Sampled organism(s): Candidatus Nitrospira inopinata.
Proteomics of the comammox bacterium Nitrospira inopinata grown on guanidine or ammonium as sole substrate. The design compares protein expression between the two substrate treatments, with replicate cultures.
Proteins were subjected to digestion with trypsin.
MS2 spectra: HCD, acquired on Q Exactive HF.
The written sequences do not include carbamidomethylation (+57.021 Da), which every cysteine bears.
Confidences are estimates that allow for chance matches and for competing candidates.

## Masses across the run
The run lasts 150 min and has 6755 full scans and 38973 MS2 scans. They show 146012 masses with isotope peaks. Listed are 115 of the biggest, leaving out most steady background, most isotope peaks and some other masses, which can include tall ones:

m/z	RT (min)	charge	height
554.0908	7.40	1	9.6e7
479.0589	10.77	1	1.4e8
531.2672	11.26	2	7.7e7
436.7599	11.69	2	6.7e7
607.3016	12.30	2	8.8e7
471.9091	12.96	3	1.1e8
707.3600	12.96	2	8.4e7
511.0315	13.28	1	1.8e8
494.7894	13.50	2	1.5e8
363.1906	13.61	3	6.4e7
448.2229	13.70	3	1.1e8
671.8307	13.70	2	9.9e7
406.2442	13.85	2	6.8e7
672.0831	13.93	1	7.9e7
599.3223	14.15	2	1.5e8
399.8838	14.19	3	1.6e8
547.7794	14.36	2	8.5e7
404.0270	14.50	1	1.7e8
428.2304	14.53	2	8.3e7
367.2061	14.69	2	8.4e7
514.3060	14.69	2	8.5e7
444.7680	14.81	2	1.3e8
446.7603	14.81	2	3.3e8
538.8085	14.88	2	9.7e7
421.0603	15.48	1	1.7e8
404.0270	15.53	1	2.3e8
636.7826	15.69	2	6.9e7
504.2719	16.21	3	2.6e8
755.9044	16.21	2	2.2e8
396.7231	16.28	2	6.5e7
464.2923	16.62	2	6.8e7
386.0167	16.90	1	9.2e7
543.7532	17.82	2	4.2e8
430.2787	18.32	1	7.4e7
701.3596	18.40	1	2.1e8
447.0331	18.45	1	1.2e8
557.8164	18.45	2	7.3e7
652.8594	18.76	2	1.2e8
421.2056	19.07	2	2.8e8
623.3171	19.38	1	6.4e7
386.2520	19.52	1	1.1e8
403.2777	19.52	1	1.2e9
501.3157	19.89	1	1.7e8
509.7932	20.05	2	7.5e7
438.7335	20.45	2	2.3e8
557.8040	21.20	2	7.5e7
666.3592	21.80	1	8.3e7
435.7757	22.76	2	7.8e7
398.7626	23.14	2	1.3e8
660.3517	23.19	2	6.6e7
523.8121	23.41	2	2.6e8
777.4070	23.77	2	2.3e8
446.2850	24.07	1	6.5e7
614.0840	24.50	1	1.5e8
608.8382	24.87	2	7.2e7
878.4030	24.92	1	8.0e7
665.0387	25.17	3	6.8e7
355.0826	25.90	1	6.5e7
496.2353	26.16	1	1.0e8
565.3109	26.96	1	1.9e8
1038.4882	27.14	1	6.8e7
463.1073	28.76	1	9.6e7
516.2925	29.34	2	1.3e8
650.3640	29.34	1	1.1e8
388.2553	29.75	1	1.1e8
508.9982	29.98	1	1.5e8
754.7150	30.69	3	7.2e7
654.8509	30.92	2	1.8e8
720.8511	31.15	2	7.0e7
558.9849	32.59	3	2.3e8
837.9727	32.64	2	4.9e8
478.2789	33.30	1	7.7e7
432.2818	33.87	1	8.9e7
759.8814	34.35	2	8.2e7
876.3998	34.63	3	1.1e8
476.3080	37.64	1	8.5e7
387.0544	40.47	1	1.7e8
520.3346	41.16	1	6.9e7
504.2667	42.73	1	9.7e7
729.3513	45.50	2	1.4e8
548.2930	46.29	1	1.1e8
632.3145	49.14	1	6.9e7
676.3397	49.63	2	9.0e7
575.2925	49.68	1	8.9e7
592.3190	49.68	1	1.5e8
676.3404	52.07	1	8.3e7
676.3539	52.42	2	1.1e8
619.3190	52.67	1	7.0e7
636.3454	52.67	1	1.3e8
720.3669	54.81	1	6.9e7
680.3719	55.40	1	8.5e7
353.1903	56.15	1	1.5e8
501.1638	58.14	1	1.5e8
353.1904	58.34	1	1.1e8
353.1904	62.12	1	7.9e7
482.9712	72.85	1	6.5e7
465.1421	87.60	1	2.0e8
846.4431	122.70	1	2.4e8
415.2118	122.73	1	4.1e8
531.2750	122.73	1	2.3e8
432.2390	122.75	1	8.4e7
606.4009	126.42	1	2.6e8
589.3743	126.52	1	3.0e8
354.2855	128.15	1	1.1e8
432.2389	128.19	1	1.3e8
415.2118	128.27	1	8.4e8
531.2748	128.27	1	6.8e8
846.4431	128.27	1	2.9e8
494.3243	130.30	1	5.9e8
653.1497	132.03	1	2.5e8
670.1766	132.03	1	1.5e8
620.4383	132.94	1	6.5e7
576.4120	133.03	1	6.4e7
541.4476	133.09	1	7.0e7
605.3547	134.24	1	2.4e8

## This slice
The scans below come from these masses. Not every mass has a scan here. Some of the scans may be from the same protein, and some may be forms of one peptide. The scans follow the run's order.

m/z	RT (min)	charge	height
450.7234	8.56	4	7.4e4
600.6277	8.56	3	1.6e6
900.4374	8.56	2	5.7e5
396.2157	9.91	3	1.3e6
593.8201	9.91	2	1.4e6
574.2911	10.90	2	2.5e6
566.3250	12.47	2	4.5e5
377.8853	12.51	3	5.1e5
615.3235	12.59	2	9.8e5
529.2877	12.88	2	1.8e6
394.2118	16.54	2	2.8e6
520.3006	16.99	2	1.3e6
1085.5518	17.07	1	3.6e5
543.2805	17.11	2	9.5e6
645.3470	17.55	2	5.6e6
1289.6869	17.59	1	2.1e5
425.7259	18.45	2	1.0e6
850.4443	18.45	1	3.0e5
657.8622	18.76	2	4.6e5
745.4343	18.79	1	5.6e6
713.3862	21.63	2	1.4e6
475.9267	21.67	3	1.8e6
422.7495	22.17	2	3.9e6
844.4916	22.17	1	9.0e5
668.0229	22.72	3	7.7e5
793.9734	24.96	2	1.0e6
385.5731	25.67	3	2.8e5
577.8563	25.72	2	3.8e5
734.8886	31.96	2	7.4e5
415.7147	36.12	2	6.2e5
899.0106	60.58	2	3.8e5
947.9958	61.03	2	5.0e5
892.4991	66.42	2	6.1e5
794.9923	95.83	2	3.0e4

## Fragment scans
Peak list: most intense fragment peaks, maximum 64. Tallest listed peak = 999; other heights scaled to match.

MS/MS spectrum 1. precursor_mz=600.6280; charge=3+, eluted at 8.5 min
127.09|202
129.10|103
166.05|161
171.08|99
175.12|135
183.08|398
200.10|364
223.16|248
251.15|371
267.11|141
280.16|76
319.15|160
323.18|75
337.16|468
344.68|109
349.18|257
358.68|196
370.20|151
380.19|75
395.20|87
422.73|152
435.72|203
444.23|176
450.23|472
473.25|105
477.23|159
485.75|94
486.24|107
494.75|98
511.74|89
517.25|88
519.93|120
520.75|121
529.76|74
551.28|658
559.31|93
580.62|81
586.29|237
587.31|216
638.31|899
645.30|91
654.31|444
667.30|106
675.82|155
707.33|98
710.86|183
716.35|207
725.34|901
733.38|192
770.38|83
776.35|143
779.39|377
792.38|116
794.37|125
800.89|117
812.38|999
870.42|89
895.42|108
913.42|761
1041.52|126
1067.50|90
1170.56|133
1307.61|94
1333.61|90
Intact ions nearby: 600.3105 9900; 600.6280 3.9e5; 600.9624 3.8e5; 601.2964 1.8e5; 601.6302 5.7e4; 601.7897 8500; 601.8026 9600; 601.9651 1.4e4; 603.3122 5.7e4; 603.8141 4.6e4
Peak identities:
175.12  y1 +R
349.18  y3 +SS
450.23  y4 +T
551.28  y5 +T
638.31  y6 +S
725.34  y7 +S
812.38  y8 +S
913.42  y9 +T
800.89  y14²⁺
200.10  b2 +AQ
337.16  b3 +H
587.31  b5 +IH
716.35  b6 +E
358.68  b6²⁺
444.23  b7²⁺ +K(carb)
494.75  b8²⁺ +T
707.33  y7-H2O
794.37  y8-H2O
895.42  y9-H2O
1067.50  y10-NH3
792.38  y14-NH3²⁺
183.08  b2-NH3
319.15  b3-H2O
870.42  b7-NH3
435.72  b7-NH3²⁺
485.75  b8-H2O²⁺
486.24  b8-NH3²⁺
529.76  b9-NH3²⁺
1333.61  b12-NH3
559.31  a5
223.16  internal HI-CO
251.15  internal HI
267.11  internal HE
380.19  internal IHE
517.25  internal HIHE
Matches:
- AQHIHEK(carb)TSSSTTSSR | 90%
Source protein: Pup--protein ligase (pafA, A0A0S4KUZ5, Candidatus Nitrospira)

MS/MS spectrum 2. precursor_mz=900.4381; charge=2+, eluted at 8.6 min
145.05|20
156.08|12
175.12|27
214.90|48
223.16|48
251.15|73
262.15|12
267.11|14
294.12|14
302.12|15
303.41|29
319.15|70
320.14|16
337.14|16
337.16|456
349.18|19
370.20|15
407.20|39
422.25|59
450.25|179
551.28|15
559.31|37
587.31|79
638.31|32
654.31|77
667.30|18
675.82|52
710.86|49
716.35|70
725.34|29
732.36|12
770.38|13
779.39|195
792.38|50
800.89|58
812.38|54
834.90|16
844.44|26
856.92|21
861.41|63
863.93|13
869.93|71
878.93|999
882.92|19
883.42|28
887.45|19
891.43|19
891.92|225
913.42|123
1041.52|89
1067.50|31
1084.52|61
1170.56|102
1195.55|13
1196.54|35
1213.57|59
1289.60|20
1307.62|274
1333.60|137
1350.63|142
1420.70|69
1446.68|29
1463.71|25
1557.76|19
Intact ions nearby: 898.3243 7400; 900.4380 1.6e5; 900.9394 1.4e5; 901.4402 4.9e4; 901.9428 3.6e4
The same neutral mass as scan 1, in a different charge state and at about the same time. Recurring here: that scan's y1, y3, y5, y6, y7, y8, y9 and y14²⁺.
Peak identities:
175.12  y1 +R
262.15  y2 +S
349.18  y3 +S
551.28  y5 +TT
638.31  y6 +S
725.34  y7 +S
812.38  y8 +S
913.42  y9 +T
1084.52  y10 +K(carb)
1213.57  y11 +E
1463.71  y13 +IH
732.36  y13²⁺
800.89  y14²⁺ +H
337.16  b3 +AQH
450.25  b4 +I
587.31  b5 +H
716.35  b6 +E
887.45  b7 +K(carb)
1067.50  y10-NH3
1195.55  y11-H2O
1196.54  y11-NH3
1446.68  y13-NH3
792.38  y14-NH3²⁺
319.15  b3-H2O
320.14  b3-NH3
422.25  a4
559.31  a5
891.43  precursor-H2O²⁺
891.92  precursor-NH3²⁺
223.16  internal HI-CO
251.15  internal HI
267.11  internal HE
Matches:
- AQHIHEK(carb)TSSSTTSSR | 90%
Source protein: Pup--protein ligase (pafA, A0A0S4KUZ5, Candidatus Nitrospira)

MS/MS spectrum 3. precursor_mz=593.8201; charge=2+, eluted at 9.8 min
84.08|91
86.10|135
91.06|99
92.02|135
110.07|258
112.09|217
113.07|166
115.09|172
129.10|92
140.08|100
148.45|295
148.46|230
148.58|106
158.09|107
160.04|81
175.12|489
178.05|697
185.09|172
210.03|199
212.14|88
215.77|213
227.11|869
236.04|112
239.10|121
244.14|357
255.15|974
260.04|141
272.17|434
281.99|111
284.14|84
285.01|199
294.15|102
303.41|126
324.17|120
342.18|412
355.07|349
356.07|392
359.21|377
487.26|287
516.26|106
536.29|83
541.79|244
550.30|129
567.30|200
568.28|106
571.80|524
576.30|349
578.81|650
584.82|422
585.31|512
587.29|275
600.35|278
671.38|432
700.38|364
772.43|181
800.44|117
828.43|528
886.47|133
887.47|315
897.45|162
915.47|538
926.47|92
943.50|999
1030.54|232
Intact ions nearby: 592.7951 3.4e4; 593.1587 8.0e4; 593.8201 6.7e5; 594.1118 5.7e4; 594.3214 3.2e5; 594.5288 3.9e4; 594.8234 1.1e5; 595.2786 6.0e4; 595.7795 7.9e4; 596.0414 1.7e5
Peak identities:
175.12  y1 +R
272.17  y2 +P
359.21  y3 +S
487.26  y4 +Q
600.35  y5 +L
671.38  y6 +A
772.43  y7 +T
886.47  y8 +N
943.50  y9 +G
550.30  y10²⁺ +R
244.14  b2 +SR
516.26  b5 +GNT
587.29  b6 +A
294.15  b6²⁺
700.38  b7 +L
828.43  b8 +Q
915.47  b9 +S
158.09  y1-NH3
255.15  y2-NH3
342.18  y3-NH3
926.47  y9-NH3
541.79  y10-NH3²⁺
227.11  b2-NH3
284.14  b3-NH3
897.45  b9-H2O
800.44  a8
887.47  a9
584.82  precursor-H2O²⁺
585.31  precursor-NH3²⁺
185.09  internal SP
86.10  immonium L/I
112.09  immonium R-NH3
Matches:
- SRGNTALQSPR | 99%
Source protein: HTH luxR-type domain-containing protein (NITINOP_2762, A0A0S4KYT6, Candidatus Nitrospira)

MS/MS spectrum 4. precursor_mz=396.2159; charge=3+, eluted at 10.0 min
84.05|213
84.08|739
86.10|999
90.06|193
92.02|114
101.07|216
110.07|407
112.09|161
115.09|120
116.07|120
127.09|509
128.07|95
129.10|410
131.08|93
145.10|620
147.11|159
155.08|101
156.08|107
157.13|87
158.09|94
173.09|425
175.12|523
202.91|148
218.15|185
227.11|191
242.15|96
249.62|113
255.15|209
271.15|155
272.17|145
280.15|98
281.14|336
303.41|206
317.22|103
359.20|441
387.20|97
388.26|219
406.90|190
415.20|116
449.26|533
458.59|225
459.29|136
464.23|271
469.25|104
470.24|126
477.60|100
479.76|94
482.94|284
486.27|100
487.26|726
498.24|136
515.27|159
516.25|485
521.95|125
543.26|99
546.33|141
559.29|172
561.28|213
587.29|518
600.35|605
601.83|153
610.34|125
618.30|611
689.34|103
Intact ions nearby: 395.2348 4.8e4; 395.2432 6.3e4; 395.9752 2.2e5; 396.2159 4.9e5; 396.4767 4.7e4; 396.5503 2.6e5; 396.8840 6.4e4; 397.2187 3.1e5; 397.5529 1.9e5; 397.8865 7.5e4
The same neutral mass as scan 3, in a different charge state and at about the same time. Shared peaks include that scan's b5, b6, y1, y2, y3, y4 and y5.
Peak identities:
175.12  y1 +R
272.17  y2 +P
359.20  y3 +S
487.26  y4 +Q
600.35  y5 +L
415.20  b4
516.25  b5 +T
587.29  b6 +A
158.09  y1-NH3
255.15  y2-NH3
469.25  y4-H2O
470.24  y4-NH3
227.11  b2-NH3
498.24  b5-H2O
249.62  b5-H2O²⁺
559.29  a6
84.05  immonium Q-NH3
86.10  immonium L/I
101.07  immonium Q
112.09  immonium R-NH3
Matches:
- SRGNTALQSPR | 99%
Source protein: HTH luxR-type domain-containing protein (NITINOP_2762, A0A0S4KYT6, Candidatus Nitrospira)

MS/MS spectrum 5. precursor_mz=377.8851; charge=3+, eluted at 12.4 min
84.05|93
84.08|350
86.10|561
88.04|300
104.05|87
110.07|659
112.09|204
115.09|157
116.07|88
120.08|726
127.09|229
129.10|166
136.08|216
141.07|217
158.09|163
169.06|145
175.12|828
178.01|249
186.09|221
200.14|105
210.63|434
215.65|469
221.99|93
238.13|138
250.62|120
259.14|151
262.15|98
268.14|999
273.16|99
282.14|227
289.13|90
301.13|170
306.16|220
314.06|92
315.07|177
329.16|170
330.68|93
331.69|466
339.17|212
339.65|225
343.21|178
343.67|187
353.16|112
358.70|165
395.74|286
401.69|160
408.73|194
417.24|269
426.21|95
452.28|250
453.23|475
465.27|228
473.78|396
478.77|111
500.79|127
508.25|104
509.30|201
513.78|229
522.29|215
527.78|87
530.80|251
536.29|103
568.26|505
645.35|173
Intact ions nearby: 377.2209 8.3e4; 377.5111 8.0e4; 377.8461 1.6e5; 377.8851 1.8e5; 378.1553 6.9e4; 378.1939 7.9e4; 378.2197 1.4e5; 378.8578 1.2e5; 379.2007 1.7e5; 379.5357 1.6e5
Peak identities:
175.12  y1 +R
343.21  y3 +PA
331.69  y5²⁺ +YR
417.24  y6²⁺ +K(carb)
473.78  y7²⁺ +I
530.80  y8²⁺ +N
186.09  b2 +AN
645.35  y5-NH3
408.73  y6-NH3²⁺
465.27  y7-NH3²⁺
522.29  y8-NH3²⁺
169.06  b2-NH3
158.09  a2
86.10  immonium L/I
112.09  immonium R-NH3
136.08  immonium Y
Matches:
- ANIK(carb)YRPAR | 90%
Source protein: Serine--tRNA ligase (serS, A0A0S4KWS0, Candidatus Nitrospira)

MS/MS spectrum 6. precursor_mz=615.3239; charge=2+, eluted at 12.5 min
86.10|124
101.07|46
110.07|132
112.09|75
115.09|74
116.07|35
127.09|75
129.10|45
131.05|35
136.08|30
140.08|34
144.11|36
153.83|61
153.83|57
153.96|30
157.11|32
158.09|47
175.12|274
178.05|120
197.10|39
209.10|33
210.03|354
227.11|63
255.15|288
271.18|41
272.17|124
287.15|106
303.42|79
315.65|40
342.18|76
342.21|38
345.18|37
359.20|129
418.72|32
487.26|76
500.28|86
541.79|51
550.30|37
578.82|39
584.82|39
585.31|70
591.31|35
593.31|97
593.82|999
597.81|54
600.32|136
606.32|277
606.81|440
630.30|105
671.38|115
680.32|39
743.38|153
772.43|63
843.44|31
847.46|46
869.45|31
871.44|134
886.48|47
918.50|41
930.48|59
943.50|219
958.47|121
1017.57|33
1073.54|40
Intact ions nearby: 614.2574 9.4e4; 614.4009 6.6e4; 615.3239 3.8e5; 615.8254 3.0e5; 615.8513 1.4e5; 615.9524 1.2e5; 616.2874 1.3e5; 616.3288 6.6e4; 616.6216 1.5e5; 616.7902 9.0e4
Compared with scan 4, this peptide measures about 43.01 Da heavier. The peaks in common include scan 4's y1, y2, y3 and y4. Moved by the same mass: scan 4's b6 to 630.30.
Peak identities:
175.12  y1 +R
272.17  y2 +P
359.20  y3 +S
487.26  y4 +Q
671.38  y6 +AL
772.43  y7 +T
886.48  y8 +N
943.50  y9 +G
550.30  y10²⁺ +R
131.05  b1 +(carb)-S
287.15  b2 +R
630.30  b6
315.65  b6²⁺
743.38  b7 +L
871.44  b8 +Q
958.47  b9 +S
157.11  y1-H2O
158.09  y1-NH3
255.15  y2-NH3
342.18  y3-NH3
869.45  y8-NH3
541.79  y10-NH3²⁺
843.44  a8
930.48  a9
606.32  precursor-H2O²⁺
606.81  precursor-NH3²⁺
86.10  immonium L/I
101.07  immonium Q
112.09  immonium R-NH3
Matches:
- (carb)-SRGNTALQSPR | 85%
- anything else | 15%
Source protein: HTH luxR-type domain-containing protein (NITINOP_2762, A0A0S4KYT6, Candidatus Nitrospira)

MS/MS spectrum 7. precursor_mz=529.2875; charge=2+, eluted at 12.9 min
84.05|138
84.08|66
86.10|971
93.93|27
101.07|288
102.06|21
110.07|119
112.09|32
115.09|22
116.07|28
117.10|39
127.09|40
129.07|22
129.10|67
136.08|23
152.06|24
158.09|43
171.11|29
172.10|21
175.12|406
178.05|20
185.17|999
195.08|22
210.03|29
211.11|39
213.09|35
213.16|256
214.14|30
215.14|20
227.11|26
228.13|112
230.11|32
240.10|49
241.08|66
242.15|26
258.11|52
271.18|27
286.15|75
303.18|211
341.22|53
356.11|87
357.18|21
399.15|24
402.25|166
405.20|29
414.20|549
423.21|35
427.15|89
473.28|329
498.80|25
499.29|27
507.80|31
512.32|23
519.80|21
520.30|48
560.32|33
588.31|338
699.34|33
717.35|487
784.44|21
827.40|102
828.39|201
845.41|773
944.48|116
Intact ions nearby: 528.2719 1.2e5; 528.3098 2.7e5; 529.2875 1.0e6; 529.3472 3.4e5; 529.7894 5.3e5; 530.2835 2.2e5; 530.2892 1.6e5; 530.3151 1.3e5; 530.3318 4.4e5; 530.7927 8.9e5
Peak identities:
175.12  y1 +R
303.18  y2 +Q
402.25  y3 +V
473.28  y4 +A
588.31  y5 +D
717.35  y6 +E
845.41  y7 +Q
423.21  y7²⁺
944.48  y8 +V
213.16  b2 +IV
341.22  b3 +Q
158.09  y1-NH3
286.15  y2-NH3
699.34  y6-H2O
827.40  y7-H2O
828.39  y7-NH3
414.20  y7-H2O²⁺
185.17  a2
171.11  internal AV
228.13  internal VQ
230.11  internal QE-CO
240.10  internal QE-H2O
258.11  internal QE
357.18  internal VQE
84.05  immonium E-H2O
86.10  immonium L/I
101.07  immonium Q
102.06  immonium E
112.09  immonium R-NH3
Matches:
- IVQEDAVQR | 99%
Source protein: Pup--protein ligase (pafA, A0A0S4KUZ5, Candidatus Nitrospira)

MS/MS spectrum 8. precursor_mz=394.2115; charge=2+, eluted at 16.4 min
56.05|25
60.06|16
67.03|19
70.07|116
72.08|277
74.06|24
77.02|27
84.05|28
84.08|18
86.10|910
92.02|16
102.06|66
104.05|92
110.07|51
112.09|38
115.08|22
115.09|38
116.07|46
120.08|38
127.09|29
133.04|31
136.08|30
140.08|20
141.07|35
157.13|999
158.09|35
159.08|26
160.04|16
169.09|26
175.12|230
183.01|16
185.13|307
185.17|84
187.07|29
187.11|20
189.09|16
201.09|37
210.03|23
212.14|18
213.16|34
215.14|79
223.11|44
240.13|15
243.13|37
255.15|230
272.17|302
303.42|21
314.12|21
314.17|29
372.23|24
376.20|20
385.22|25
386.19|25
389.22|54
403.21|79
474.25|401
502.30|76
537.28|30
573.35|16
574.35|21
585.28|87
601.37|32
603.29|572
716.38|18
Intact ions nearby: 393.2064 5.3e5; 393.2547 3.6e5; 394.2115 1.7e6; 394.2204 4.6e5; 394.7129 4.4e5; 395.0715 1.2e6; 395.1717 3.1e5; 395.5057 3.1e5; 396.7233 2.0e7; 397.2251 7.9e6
Peak identities:
175.12  y1 +R
272.17  y2 +P
403.21  y3 +M
474.25  y4 +A
603.29  y5 +E
185.13  b2 +AL
314.17  b3 +E
158.09  y1-NH3
255.15  y2-NH3
386.19  y3-NH3
585.28  y5-H2O
157.13  a2
201.09  internal EA
215.14  internal LE-CO
243.13  internal LE
70.07  immonium P
84.05  immonium E-H2O
86.10  immonium L/I
102.06  immonium E
104.05  immonium M
112.09  immonium R-NH3
Matches:
- ALEAMPR | 99%
Source protein: Aspartate-semialdehyde dehydrogenase (asd, A0A0S4KP53, Candidatus Nitrospira)

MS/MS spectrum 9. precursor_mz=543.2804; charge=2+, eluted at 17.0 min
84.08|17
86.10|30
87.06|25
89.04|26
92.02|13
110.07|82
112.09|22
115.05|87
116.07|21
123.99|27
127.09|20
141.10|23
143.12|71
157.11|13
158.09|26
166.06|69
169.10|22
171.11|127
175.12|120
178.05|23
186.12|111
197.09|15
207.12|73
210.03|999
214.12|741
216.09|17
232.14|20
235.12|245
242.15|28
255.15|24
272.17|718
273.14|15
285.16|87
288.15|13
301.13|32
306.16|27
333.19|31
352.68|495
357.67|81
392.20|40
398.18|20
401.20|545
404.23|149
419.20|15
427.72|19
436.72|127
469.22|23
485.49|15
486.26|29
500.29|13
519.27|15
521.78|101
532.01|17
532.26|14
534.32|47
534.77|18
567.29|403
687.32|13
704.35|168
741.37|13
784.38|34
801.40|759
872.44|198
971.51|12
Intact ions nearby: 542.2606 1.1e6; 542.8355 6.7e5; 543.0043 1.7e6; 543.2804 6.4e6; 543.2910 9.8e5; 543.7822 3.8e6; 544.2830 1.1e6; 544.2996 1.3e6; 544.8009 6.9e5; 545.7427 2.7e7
Peak identities:
175.12  y1 +R
232.14  y2 +G
333.19  y3 +T
404.23  y4 +A
567.29  y5 +Y
704.35  y6 +H
352.68  y6²⁺
801.40  y7 +P
401.20  y7²⁺
872.44  y8 +A
436.72  y8²⁺
971.51  y9 +V
486.26  y9²⁺
115.05  b1 +(carb)-A
214.12  b2 +V
285.16  b3 +A
519.27  b5 +PH
157.11  y1-H2O
158.09  y1-NH3
687.32  y6-NH3
784.38  y7-NH3
392.20  y7-H2O²⁺
87.06  a1
186.12  a2
534.77  precursor-NH3²⁺
141.10  internal AP-CO
143.12  internal VA-CO
169.10  internal AP
171.11  internal VA
207.12  internal PH-CO
235.12  internal PH
273.14  internal HY-CO
301.13  internal HY
306.16  internal APH
398.18  internal PHY
469.22  internal APHY
110.07  immonium H
112.09  immonium R-NH3
Matches:
- (carb)-AVAPHYATGR | 85%
- anything else | 15%
Source protein: Small ribosomal subunit protein uS9 (rpsI, A0A0S4KVP7, Candidatus Nitrospira)

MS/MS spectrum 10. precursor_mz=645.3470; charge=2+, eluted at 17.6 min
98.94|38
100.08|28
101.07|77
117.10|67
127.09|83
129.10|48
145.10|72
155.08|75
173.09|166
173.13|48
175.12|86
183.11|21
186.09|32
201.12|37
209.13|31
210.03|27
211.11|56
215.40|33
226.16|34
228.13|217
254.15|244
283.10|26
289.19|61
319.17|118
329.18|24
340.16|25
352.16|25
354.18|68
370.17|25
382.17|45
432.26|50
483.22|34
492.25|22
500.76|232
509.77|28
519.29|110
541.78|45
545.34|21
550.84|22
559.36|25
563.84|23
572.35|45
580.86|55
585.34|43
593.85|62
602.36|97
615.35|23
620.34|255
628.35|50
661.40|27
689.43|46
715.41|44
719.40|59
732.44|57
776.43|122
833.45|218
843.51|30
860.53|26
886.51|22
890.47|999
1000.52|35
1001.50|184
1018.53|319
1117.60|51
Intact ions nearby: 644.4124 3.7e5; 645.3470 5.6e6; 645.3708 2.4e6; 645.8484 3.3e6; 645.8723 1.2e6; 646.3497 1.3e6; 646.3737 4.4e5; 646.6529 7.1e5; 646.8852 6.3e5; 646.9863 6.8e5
Peak identities:
175.12  y1 +R
319.17  y3 +GS
432.26  y4 +I
519.29  y5 +S
620.34  y6 +T
719.40  y7 +V
776.43  y8 +G
833.45  y9 +G
890.47  y10 +G
1018.53  y11 +Q
509.77  y11²⁺
1117.60  y12 +V
173.09  b2 +AT
1000.52  y11-H2O
1001.50  y11-NH3
500.76  y11-H2O²⁺
155.08  b2-H2O
254.15  b3-H2O
145.10  a2
173.13  internal TV-CO
183.11  internal TV-H2O
186.09  internal QG
201.12  internal TV
228.13  internal VQ
329.18  internal TVQ
101.07  immonium Q
Matches:
- ATVQGGGVTSIGSR | 99%
Source protein: Acyl-[acyl-carrier-protein]--UDP-N-acetylglucosamine O-acyltransferase (lpxA, A0A0S4KXR1, Candidatus Nitrospira)

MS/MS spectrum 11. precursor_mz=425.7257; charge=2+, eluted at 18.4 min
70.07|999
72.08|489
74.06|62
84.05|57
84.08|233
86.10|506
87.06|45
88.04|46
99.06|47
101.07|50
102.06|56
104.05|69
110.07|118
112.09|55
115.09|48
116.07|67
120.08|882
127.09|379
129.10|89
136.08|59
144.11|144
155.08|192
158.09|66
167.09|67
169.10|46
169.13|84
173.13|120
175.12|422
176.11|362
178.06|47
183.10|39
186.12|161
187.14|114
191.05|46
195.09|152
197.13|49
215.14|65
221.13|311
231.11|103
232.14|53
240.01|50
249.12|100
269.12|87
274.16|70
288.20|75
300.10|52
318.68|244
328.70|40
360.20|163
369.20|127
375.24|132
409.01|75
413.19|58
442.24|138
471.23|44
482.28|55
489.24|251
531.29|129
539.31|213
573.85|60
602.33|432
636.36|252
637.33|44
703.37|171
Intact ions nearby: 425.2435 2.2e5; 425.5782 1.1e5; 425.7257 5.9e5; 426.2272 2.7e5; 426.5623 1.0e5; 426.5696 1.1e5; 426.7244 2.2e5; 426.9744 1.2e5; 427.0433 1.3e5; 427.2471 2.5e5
Peak identities:
175.12  y1 +R
232.14  y2 +G
360.20  y3 +Q
489.24  y4 +E
602.33  y5 +L
703.37  y6 +T
249.12  b2 +FT
158.09  y1-NH3
471.23  y4-H2O
231.11  b2-H2O
221.13  a2
74.06  immonium T
84.05  immonium E-H2O
86.10  immonium L/I
101.07  immonium Q
102.06  immonium E
112.09  immonium R-NH3
120.08  immonium F
Matches:
- FTLEQGR | 95%
Source protein: Putative lipopolysaccharide transport protein B: ATP-binding component of ABC superfamily (lptB, A0A0S4KQL7, Candidatus Nitrospira)

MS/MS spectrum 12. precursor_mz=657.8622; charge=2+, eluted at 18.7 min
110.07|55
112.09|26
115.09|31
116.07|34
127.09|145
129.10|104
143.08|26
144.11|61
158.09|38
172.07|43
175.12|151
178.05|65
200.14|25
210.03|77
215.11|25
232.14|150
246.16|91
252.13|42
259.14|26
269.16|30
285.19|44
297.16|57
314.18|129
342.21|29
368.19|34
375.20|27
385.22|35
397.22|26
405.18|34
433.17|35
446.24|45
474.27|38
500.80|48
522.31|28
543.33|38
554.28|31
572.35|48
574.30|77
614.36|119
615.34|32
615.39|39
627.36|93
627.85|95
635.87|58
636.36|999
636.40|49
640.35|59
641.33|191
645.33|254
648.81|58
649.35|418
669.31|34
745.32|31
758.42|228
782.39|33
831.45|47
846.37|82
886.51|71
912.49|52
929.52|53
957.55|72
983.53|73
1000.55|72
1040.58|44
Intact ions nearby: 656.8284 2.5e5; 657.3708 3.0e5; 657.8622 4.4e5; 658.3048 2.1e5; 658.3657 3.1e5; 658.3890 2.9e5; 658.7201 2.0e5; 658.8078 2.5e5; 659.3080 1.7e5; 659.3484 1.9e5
Peak identities:
175.12  y1 +R
232.14  y2 +G
474.27  y4 +IE
500.80  y8²⁺
143.08  b1 +(carb)-V
158.09  y1-NH3
215.11  y2-NH3
115.09  a1
649.35  precursor-NH3²⁺
112.09  immonium R-NH3
Matches:
- (carb)-VGDRIKEIEGR | 65%
- anything else | 35%
Source protein: Serine--tRNA ligase (serS, A0A0S4KWS0, Candidatus Nitrospira), if the peptide is right

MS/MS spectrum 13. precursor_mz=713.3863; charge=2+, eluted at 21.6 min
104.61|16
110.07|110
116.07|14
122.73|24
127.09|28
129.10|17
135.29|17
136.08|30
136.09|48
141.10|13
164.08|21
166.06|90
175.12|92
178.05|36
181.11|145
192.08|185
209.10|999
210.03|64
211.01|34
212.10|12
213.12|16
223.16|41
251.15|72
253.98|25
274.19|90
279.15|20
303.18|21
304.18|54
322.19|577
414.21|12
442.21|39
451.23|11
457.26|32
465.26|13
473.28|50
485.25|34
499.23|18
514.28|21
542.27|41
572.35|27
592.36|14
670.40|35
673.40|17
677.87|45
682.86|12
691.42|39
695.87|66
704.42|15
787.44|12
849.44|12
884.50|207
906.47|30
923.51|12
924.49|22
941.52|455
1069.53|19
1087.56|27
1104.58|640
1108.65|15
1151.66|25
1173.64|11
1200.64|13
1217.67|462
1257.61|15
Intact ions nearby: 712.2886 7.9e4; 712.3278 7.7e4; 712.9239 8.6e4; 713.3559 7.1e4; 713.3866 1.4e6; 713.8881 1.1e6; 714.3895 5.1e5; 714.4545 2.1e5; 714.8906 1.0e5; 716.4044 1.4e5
Peak identities:
175.12  y1 +R
303.18  y2 +Q
473.28  y4 +GL
572.35  y5 +V
673.40  y6 +T
787.44  y7 +N
884.50  y8 +P
941.52  y9 +G
1104.58  y10 +Y
1217.67  y11 +L
677.87  y12²⁺ +H
209.10  b2 +AH
322.19  b3 +L
485.25  b4 +Y
542.27  b5 +G
923.51  y9-H2O
924.49  y9-NH3
1087.56  y10-NH3
1200.64  y11-NH3
304.18  b3-H2O
181.11  a2
457.26  a4
514.28  a5
212.10  internal PN
223.16  internal HL-CO
251.15  internal HL
414.21  internal HLY
110.07  immonium H
136.08  immonium Y
Matches:
- AHLYGPNTVGLQR | 99%
Source protein: Acyl-[acyl-carrier-protein]--UDP-N-acetylglucosamine O-acyltransferase (lpxA, A0A0S4KXR1, Candidatus Nitrospira)

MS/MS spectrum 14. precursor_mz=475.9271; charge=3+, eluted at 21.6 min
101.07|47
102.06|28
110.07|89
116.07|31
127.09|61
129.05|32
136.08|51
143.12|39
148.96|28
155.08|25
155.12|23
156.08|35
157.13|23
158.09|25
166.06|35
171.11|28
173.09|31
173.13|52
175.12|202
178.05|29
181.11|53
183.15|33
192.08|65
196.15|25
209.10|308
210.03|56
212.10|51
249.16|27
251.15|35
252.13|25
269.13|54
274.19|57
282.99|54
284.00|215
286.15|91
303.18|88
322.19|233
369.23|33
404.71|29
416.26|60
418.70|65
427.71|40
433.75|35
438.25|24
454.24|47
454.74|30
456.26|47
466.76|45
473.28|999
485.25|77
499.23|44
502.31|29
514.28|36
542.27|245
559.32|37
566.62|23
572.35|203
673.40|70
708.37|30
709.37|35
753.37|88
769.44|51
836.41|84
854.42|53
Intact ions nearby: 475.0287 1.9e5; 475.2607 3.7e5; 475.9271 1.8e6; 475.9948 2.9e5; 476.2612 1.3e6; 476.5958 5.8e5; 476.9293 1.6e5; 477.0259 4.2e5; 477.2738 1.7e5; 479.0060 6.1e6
Same neutral mass as scan 13, at another charge and at about the same time. Recurring here: scan 13's b3, b4, b5, y1, y2, y4, y5 and y6.
Peak identities:
175.12  y1 +R
303.18  y2 +Q
416.26  y3 +L
473.28  y4 +G
572.35  y5 +V
673.40  y6 +T
209.10  b2 +AH
322.19  b3 +L
485.25  b4 +Y
542.27  b5 +G
753.37  b7 +PN
854.42  b8 +T
427.71  b8²⁺
158.09  y1-NH3
286.15  y2-NH3
456.26  y4-NH3
769.44  y7-H2O
433.75  y8-H2O²⁺
836.41  b8-H2O
418.70  b8-H2O²⁺
181.11  a2
514.28  a5
127.09  internal GP-CO
143.12  internal GL-CO
155.08  internal GP
171.11  internal GL
212.10  internal PN
251.15  internal HL
269.13  internal GPN
101.07  immonium Q
110.07  immonium H
136.08  immonium Y
Matches:
- AHLYGPNTVGLQR | 99%
Source protein: Acyl-[acyl-carrier-protein]--UDP-N-acetylglucosamine O-acyltransferase (lpxA, A0A0S4KXR1, Candidatus Nitrospira)

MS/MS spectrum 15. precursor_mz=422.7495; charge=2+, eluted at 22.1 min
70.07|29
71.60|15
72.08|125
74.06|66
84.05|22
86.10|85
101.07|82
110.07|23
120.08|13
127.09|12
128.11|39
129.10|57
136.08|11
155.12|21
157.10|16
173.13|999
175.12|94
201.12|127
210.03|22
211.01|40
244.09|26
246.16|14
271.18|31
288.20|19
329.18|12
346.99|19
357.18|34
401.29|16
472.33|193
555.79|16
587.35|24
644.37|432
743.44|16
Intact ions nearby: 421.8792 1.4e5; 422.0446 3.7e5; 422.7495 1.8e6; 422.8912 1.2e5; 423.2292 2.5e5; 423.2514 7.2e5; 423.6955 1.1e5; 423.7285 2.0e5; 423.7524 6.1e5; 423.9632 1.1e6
Peak identities:
175.12  y1 +R
288.20  y2 +I
401.29  y3 +L
472.33  y4 +A
587.35  y5 +D
644.37  y6 +G
743.44  y7 +V
201.12  b2 +TV
271.18  y2-NH3
74.06  a1
173.13  a2
129.10  internal VG-CO
157.10  internal VG
244.09  internal GDA
357.18  internal GDAL
72.08  immonium V
86.10  immonium L/I
Matches:
- TVGDALIR | 99%
Source protein: Negative regulator of flagellin synthesis (flgM, A0A0S4KS04, Candidatus Nitrospira)

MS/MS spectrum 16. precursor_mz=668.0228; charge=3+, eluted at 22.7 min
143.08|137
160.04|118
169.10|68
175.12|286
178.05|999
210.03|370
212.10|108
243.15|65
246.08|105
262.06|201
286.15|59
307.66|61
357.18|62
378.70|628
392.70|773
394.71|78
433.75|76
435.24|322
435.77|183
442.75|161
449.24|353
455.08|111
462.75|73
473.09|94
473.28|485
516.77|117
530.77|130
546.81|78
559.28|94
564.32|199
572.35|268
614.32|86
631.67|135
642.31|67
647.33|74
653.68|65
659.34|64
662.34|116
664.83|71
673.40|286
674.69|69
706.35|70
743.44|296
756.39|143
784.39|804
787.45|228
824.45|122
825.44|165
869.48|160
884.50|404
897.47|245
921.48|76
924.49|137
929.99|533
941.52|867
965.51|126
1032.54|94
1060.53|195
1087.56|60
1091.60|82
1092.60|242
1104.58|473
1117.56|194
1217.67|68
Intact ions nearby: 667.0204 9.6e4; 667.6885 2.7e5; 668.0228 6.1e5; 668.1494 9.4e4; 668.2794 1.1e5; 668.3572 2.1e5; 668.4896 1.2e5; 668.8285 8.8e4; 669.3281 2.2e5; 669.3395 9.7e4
Peak identities:
175.12  y1 +R
473.28  y4 +GLQ
572.35  y5 +V
673.40  y6 +T
787.45  y7 +N
884.50  y8 +P
442.75  y8²⁺
941.52  y9 +G
1104.58  y10 +Y
1217.67  y11 +L
929.99  y17²⁺
965.51  y18²⁺ +A
143.08  b2 +AA
647.33  b7
784.39  b8 +H
392.70  b8²⁺
897.47  b9 +L
449.24  b9²⁺
1060.53  b10 +Y
530.77  b10²⁺
1117.56  b11 +G
559.28  b11²⁺
664.83  b13²⁺ +PN
286.15  y2-NH3
433.75  y8-H2O²⁺
924.49  y9-NH3
462.75  y9-NH3²⁺
1087.56  y10-NH3
921.48  y17-NH3²⁺
706.35  b14-H2O²⁺
756.39  a8
869.48  a9
1032.54  a10
212.10  internal PN
Matches:
- AAGGYRAHLYGPNTVGLQR via the M+1 peak | 99%
Source protein: Acyl-[acyl-carrier-protein]--UDP-N-acetylglucosamine O-acyltransferase (lpxA, A0A0S4KXR1, Candidatus Nitrospira)

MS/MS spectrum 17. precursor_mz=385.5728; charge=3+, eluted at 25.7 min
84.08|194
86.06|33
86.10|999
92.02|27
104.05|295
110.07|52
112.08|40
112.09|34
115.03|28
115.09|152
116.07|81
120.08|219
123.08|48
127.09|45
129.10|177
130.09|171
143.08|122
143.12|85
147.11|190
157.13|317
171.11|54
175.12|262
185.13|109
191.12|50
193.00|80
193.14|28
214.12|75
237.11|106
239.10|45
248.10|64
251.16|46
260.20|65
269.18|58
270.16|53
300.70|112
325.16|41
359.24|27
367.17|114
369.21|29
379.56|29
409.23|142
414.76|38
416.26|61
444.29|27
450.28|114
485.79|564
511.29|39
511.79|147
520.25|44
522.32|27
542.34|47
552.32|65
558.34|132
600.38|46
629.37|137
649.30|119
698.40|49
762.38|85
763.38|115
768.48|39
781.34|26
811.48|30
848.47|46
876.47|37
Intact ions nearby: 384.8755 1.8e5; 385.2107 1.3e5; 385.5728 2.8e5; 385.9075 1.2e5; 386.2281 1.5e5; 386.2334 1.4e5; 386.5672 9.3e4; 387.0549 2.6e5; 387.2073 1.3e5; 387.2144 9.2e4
Peak identities:
175.12  y1 +R
444.29  y4 +GLV
300.70  y5²⁺ +R
414.76  y7²⁺ +LD
450.28  y8²⁺ +A
485.79  y9²⁺ +A
542.34  y10²⁺ +L
185.13  b2 +AL
698.40  y6-NH3
811.48  y7-NH3
157.13  a2
86.10  immonium L/I
112.09  immonium R-NH3
Matches:
- ALAALDRGLVR | 99%
Source protein: Nucleotidyltransferase (NITINOP_1036, A0A0S4KUJ7, Candidatus Nitrospira)

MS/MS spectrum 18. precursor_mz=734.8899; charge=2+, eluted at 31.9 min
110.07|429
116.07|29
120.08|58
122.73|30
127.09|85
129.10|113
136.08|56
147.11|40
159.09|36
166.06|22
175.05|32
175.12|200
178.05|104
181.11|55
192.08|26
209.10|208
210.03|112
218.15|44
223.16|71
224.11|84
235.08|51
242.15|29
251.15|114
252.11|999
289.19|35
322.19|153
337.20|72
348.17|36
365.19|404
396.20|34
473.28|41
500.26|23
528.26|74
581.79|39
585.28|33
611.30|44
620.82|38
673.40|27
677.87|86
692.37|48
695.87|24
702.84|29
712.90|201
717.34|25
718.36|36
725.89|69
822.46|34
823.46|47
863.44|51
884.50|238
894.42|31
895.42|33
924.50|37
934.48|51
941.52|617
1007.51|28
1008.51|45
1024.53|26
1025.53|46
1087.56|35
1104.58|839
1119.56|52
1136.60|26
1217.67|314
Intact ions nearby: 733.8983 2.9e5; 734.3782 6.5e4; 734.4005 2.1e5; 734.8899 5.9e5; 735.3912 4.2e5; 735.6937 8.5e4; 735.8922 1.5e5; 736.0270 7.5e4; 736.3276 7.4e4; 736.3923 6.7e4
Compared with scan 14, the neutral mass is about 43.01 Da heavier. The peaks in common include scan 14's y1, y4 and y6. Moved by the same mass: scan 14's b2 to 252.11, b3 to 365.19, b4 to 528.26, b5 to 585.28.
Peak identities:
175.12  y1 +R
473.28  y4 +GLQ
673.40  y6 +TV
884.50  y8 +PN
941.52  y9 +G
1104.58  y10 +Y
1217.67  y11 +L
677.87  y12²⁺ +H
252.11  b2 +(carb)-AH
365.19  b3 +L
528.26  b4 +Y
585.28  b5 +G
1087.56  y10-NH3
224.11  a2
500.26  a4
223.16  internal HL-CO
242.15  internal LQ
251.15  internal HL
110.07  immonium H
136.08  immonium Y
Matches:
- (carb)-AHLYGPNTVGLQR | 85%
- anything else | 15%
Source protein: Acyl-[acyl-carrier-protein]--UDP-N-acetylglucosamine O-acyltransferase (lpxA, A0A0S4KXR1, Candidatus Nitrospira)

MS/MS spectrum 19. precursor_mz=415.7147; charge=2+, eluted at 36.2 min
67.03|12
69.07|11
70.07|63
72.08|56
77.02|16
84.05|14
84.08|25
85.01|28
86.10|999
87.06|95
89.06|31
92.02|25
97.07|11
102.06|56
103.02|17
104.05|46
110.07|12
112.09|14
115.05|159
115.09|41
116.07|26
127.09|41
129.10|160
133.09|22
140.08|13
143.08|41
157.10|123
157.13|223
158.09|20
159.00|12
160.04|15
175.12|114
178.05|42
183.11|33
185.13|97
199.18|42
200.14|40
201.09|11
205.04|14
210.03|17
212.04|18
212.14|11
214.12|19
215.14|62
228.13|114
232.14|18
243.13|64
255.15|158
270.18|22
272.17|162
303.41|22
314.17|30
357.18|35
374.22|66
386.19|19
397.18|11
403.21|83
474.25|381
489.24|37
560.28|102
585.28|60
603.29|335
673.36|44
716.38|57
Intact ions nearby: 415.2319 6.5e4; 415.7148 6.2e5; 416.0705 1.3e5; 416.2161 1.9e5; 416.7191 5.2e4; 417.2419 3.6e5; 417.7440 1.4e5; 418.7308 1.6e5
Compared with scan 8, the neutral mass is about 43.01 Da heavier. Shared peaks include scan 8's y1, y2, y3, y4 and y5. Moved by the same mass: that scan's b2 to 228.13, b3 to 357.18.
Peak identities:
175.12  y1 +R
272.17  y2 +P
403.21  y3 +M
474.25  y4 +A
603.29  y5 +E
716.38  y6 +L
115.05  b1 +(carb)-A
228.13  b2 +L
357.18  b3 +E
158.09  y1-NH3
255.15  y2-NH3
386.19  y3-NH3
585.28  y5-H2O
87.06  a1
200.14  a2
201.09  internal EA
215.14  internal LE-CO
243.13  internal LE
314.17  internal LEA
70.07  immonium P
84.05  immonium E-H2O
86.10  immonium L/I
102.06  immonium E
104.05  immonium M
112.09  immonium R-NH3
Matches:
- (carb)-ALEAMPR | 90%
Source protein: Aspartate-semialdehyde dehydrogenase (asd, A0A0S4KP53, Candidatus Nitrospira)

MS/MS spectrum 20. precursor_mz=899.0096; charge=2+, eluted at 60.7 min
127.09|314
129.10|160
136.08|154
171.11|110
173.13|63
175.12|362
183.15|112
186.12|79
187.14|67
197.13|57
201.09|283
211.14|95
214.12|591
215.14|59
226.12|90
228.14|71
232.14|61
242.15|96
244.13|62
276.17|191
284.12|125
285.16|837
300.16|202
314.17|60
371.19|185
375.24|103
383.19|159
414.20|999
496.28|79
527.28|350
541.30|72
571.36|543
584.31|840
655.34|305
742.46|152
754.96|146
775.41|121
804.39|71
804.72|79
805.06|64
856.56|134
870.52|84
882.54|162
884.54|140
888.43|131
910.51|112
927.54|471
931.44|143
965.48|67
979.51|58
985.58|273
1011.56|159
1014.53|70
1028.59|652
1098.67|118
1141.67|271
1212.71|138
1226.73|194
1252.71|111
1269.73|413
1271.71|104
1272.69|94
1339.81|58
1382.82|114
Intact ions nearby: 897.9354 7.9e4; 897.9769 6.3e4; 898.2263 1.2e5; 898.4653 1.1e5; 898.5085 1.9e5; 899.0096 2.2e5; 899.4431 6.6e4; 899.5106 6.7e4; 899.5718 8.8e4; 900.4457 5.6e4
Peak identities:
175.12  y1 +R
276.17  y2 +T
375.24  y3 +V
571.36  y5 +PV
884.54  y8 +GQK
985.58  y9 +T
1098.67  y10 +I
1226.73  y12 +GA
1339.81  y13 +L
Matches:
- SAVAELGAITGQKPVVTR | 90%
Source protein: Large ribosomal subunit protein uL5 (rplE, A0A0S4KTU0, Candidatus Nitrospira)

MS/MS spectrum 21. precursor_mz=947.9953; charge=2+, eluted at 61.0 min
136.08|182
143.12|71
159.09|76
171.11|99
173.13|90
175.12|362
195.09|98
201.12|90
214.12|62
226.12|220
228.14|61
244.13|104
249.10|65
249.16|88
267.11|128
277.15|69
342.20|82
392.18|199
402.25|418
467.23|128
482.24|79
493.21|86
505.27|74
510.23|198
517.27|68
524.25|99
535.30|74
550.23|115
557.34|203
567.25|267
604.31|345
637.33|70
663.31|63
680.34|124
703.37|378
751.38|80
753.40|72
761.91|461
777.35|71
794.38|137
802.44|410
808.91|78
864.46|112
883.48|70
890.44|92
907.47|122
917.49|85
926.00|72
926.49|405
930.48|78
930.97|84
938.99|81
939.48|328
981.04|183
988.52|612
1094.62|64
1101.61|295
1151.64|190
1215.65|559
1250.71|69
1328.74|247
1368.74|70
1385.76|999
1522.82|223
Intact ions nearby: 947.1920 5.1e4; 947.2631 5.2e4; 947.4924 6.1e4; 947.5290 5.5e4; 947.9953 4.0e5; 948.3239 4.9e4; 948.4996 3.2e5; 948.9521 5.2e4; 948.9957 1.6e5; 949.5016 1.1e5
Peak identities:
175.12  y1 +R
402.25  y3 +NL
517.27  y4 +D
604.31  y5 +S
703.37  y6 +V
802.44  y7 +V
988.52  y8 +W
1101.61  y9 +L
1215.65  y10 +N
1328.74  y11 +L
1385.76  y12 +G
1522.82  y13 +H
761.91  y13²⁺
244.13  b2 +(carb)-SI
510.23  b4 +EH
567.25  b5 +G
680.34  b6 +L
794.38  b7 +N
907.47  b8 +L
1368.74  y12-NH3
753.40  y13-NH3²⁺
226.12  b2-H2O
777.35  b7-NH3
890.44  b8-NH3
637.33  b11-H2O²⁺
482.24  a4
938.99  precursor-H2O²⁺
939.48  precursor-NH3²⁺
143.12  internal GL-CO
171.11  internal GL
195.09  internal HG
228.14  internal LN
249.10  internal EH-H2O
267.11  internal EH
159.09  immonium W
Matches:
- (carb)-SIEHGLNLWVVSDNLR | 90%
Source protein: Aspartate-semialdehyde dehydrogenase (asd, A0A0S4KP53, Candidatus Nitrospira)

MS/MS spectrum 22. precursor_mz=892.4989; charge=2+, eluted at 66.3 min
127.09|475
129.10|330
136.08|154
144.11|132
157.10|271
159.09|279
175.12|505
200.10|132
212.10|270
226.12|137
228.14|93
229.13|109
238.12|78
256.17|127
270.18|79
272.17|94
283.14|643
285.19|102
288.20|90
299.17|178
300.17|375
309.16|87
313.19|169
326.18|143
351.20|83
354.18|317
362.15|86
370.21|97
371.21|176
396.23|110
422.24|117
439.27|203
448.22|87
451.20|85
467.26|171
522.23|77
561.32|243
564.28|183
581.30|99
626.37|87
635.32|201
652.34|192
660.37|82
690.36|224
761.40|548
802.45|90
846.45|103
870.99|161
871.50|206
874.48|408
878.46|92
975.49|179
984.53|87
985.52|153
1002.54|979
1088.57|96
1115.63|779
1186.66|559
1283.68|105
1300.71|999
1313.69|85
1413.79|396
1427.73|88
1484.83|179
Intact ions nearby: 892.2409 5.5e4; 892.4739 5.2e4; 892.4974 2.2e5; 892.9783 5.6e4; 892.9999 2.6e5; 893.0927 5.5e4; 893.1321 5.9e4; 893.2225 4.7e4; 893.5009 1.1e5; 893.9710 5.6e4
Peak identities:
175.12  y1 +R
288.20  y2 +I
561.32  y4 +CL
690.36  y5 +E
761.40  y6 +A
874.48  y7 +I
1002.54  y8 +Q
1115.63  y9 +I
1186.66  y10 +A
1300.71  y11 +N
1413.79  y12 +L
1484.83  y13 +A
229.13  b2 +K(carb)G
300.17  b3 +A
371.21  b4 +A
984.53  y8-H2O
985.52  y8-NH3
1283.68  y11-NH3
212.10  b2-NH3
283.14  b3-NH3
354.18  b4-NH3
467.26  b5-NH3
581.30  b6-NH3
652.34  b7-NH3
144.11  a1
272.17  a3
200.10  internal GAA
228.14  internal LN
256.17  internal AAL
299.17  internal ALN
313.19  internal AIQ
370.21  internal AALN
Matches:
- K(carb)GAALNAIQIAECLIR | 75%
- (carb)-KGAALNAIQIAECLIR | 10%
The peaks do not settle the modification site.
Source protein: Aspartate-semialdehyde dehydrogenase (asd, A0A0S4KP53, Candidatus Nitrospira)

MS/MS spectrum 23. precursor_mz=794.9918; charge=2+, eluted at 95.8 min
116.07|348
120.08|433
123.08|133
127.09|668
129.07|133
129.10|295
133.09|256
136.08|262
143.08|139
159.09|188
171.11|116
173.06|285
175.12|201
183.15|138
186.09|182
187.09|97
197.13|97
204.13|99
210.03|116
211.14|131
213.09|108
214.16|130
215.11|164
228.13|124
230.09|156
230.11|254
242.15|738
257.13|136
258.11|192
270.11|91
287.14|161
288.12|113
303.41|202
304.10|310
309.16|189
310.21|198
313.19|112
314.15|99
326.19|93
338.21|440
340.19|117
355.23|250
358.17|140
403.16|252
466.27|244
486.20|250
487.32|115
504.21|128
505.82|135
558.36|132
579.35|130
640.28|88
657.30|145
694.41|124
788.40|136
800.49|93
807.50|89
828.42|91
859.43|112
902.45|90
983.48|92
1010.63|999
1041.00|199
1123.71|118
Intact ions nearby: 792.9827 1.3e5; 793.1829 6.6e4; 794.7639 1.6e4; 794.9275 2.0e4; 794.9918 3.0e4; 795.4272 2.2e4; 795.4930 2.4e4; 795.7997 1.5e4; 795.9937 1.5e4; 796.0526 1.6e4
Peak identities:
204.13  y2 +GK
487.32  y5 +GLL
558.36  y6 +A
800.49  y8 +EL
1010.63  y10 +PL
505.82  y10²⁺
1123.71  y11 +L
338.21  b3 +(pyro)-QII
466.27  b4 +Q
579.35  b5 +L
129.10  y1-H2O
197.13  a2
310.21  a3
242.15  internal LAG
340.19  internal PLE
355.23  internal IIQ
Matches:
- (pyro)-QIIQLPLELAGLLGK | 85%
- anything else | 15%
Source protein: Small ribosomal subunit protein uS9 (rpsI, A0A0S4KVP7, Candidatus Nitrospira)

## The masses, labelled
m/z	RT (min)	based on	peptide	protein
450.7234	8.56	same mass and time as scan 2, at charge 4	AQHIHEK(carb)TSSSTTSSR	pafA
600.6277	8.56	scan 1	AQHIHEK(carb)TSSSTTSSR	pafA
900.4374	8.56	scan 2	AQHIHEK(carb)TSSSTTSSR	pafA
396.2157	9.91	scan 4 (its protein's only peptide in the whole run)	SRGNTALQSPR	HTH luxR-type domain-containing protein (A0A0S4KYT6) (rests on one peptide)
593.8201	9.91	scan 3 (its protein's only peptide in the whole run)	SRGNTALQSPR	HTH luxR-type domain-containing protein (A0A0S4KYT6) (rests on one peptide)
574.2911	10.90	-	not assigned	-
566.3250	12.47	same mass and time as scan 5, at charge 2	ANIK(carb)YRPAR	serS
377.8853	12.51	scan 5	ANIK(carb)YRPAR	serS
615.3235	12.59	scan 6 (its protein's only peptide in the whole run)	(carb)-SRGNTALQSPR	HTH luxR-type domain-containing protein (A0A0S4KYT6) (rests on one peptide)
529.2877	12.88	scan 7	IVQEDAVQR	pafA
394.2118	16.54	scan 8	ALEAMPR	asd
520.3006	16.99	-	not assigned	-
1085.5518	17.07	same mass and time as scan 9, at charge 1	(carb)-AVAPHYATGR	rpsI
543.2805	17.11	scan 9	(carb)-AVAPHYATGR	rpsI
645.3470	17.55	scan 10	ATVQGGGVTSIGSR	lpxA
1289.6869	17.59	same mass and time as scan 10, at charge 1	ATVQGGGVTSIGSR	lpxA
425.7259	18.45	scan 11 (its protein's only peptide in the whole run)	FTLEQGR	lptB (rests on one peptide)
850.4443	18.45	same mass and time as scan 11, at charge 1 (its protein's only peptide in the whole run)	FTLEQGR	lptB (rests on one peptide)
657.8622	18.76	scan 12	(carb)-VGDRIKEIEGR (uncertain)	serS, if the peptide is right
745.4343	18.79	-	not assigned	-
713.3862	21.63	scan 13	AHLYGPNTVGLQR	lpxA
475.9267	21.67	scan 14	AHLYGPNTVGLQR	lpxA
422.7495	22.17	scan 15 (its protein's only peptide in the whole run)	TVGDALIR	flgM (rests on one peptide)
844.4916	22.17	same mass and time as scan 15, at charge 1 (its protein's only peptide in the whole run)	TVGDALIR	flgM (rests on one peptide)
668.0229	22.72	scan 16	AAGGYRAHLYGPNTVGLQR via the M+1 peak	lpxA
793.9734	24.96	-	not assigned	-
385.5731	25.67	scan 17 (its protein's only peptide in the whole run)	ALAALDRGLVR	Nucleotidyltransferase (A0A0S4KUJ7) (rests on one peptide)
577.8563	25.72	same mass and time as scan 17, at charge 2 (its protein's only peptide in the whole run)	ALAALDRGLVR	Nucleotidyltransferase (A0A0S4KUJ7) (rests on one peptide)
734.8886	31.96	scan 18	(carb)-AHLYGPNTVGLQR	lpxA
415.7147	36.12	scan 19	(carb)-ALEAMPR	asd
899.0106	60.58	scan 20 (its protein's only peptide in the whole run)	SAVAELGAITGQKPVVTR	rplE (rests on one peptide)
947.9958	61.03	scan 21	(carb)-SIEHGLNLWVVSDNLR	asd
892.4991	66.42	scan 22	K(carb)GAALNAIQIAECLIR (site uncertain)	asd
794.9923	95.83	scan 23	(pyro)-QIIQLPLELAGLLGK	rpsI

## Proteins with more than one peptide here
- Scans 1, 2 and 7: 2 peptides of Pup--protein ligase (pafA, A0A0S4KUZ5, Candidatus Nitrospira). These scans cover residues 178-193 and 384-392 of its 464 residues.
- Scans 8, 19, 21 and 22: 3 peptides of Aspartate-semialdehyde dehydrogenase (asd, A0A0S4KP53, Candidatus Nitrospira). These scans cover residues 121-127 and 308-339 of its 339 residues.
- Scans 9 and 23: 2 peptides of Small ribosomal subunit protein uS9 (rpsI, A0A0S4KVP7, Candidatus Nitrospira). These scans cover residues 2-11 and 46-60 of its 130 residues.
- Scans 10, 13, 14, 16 and 18: 3 peptides of Acyl-[acyl-carrier-protein]--UDP-N-acetylglucosamine O-acyltransferase (lpxA, A0A0S4KXR1, Candidatus Nitrospira). These scans cover residues 96-109 and 182-200 of its 272 residues.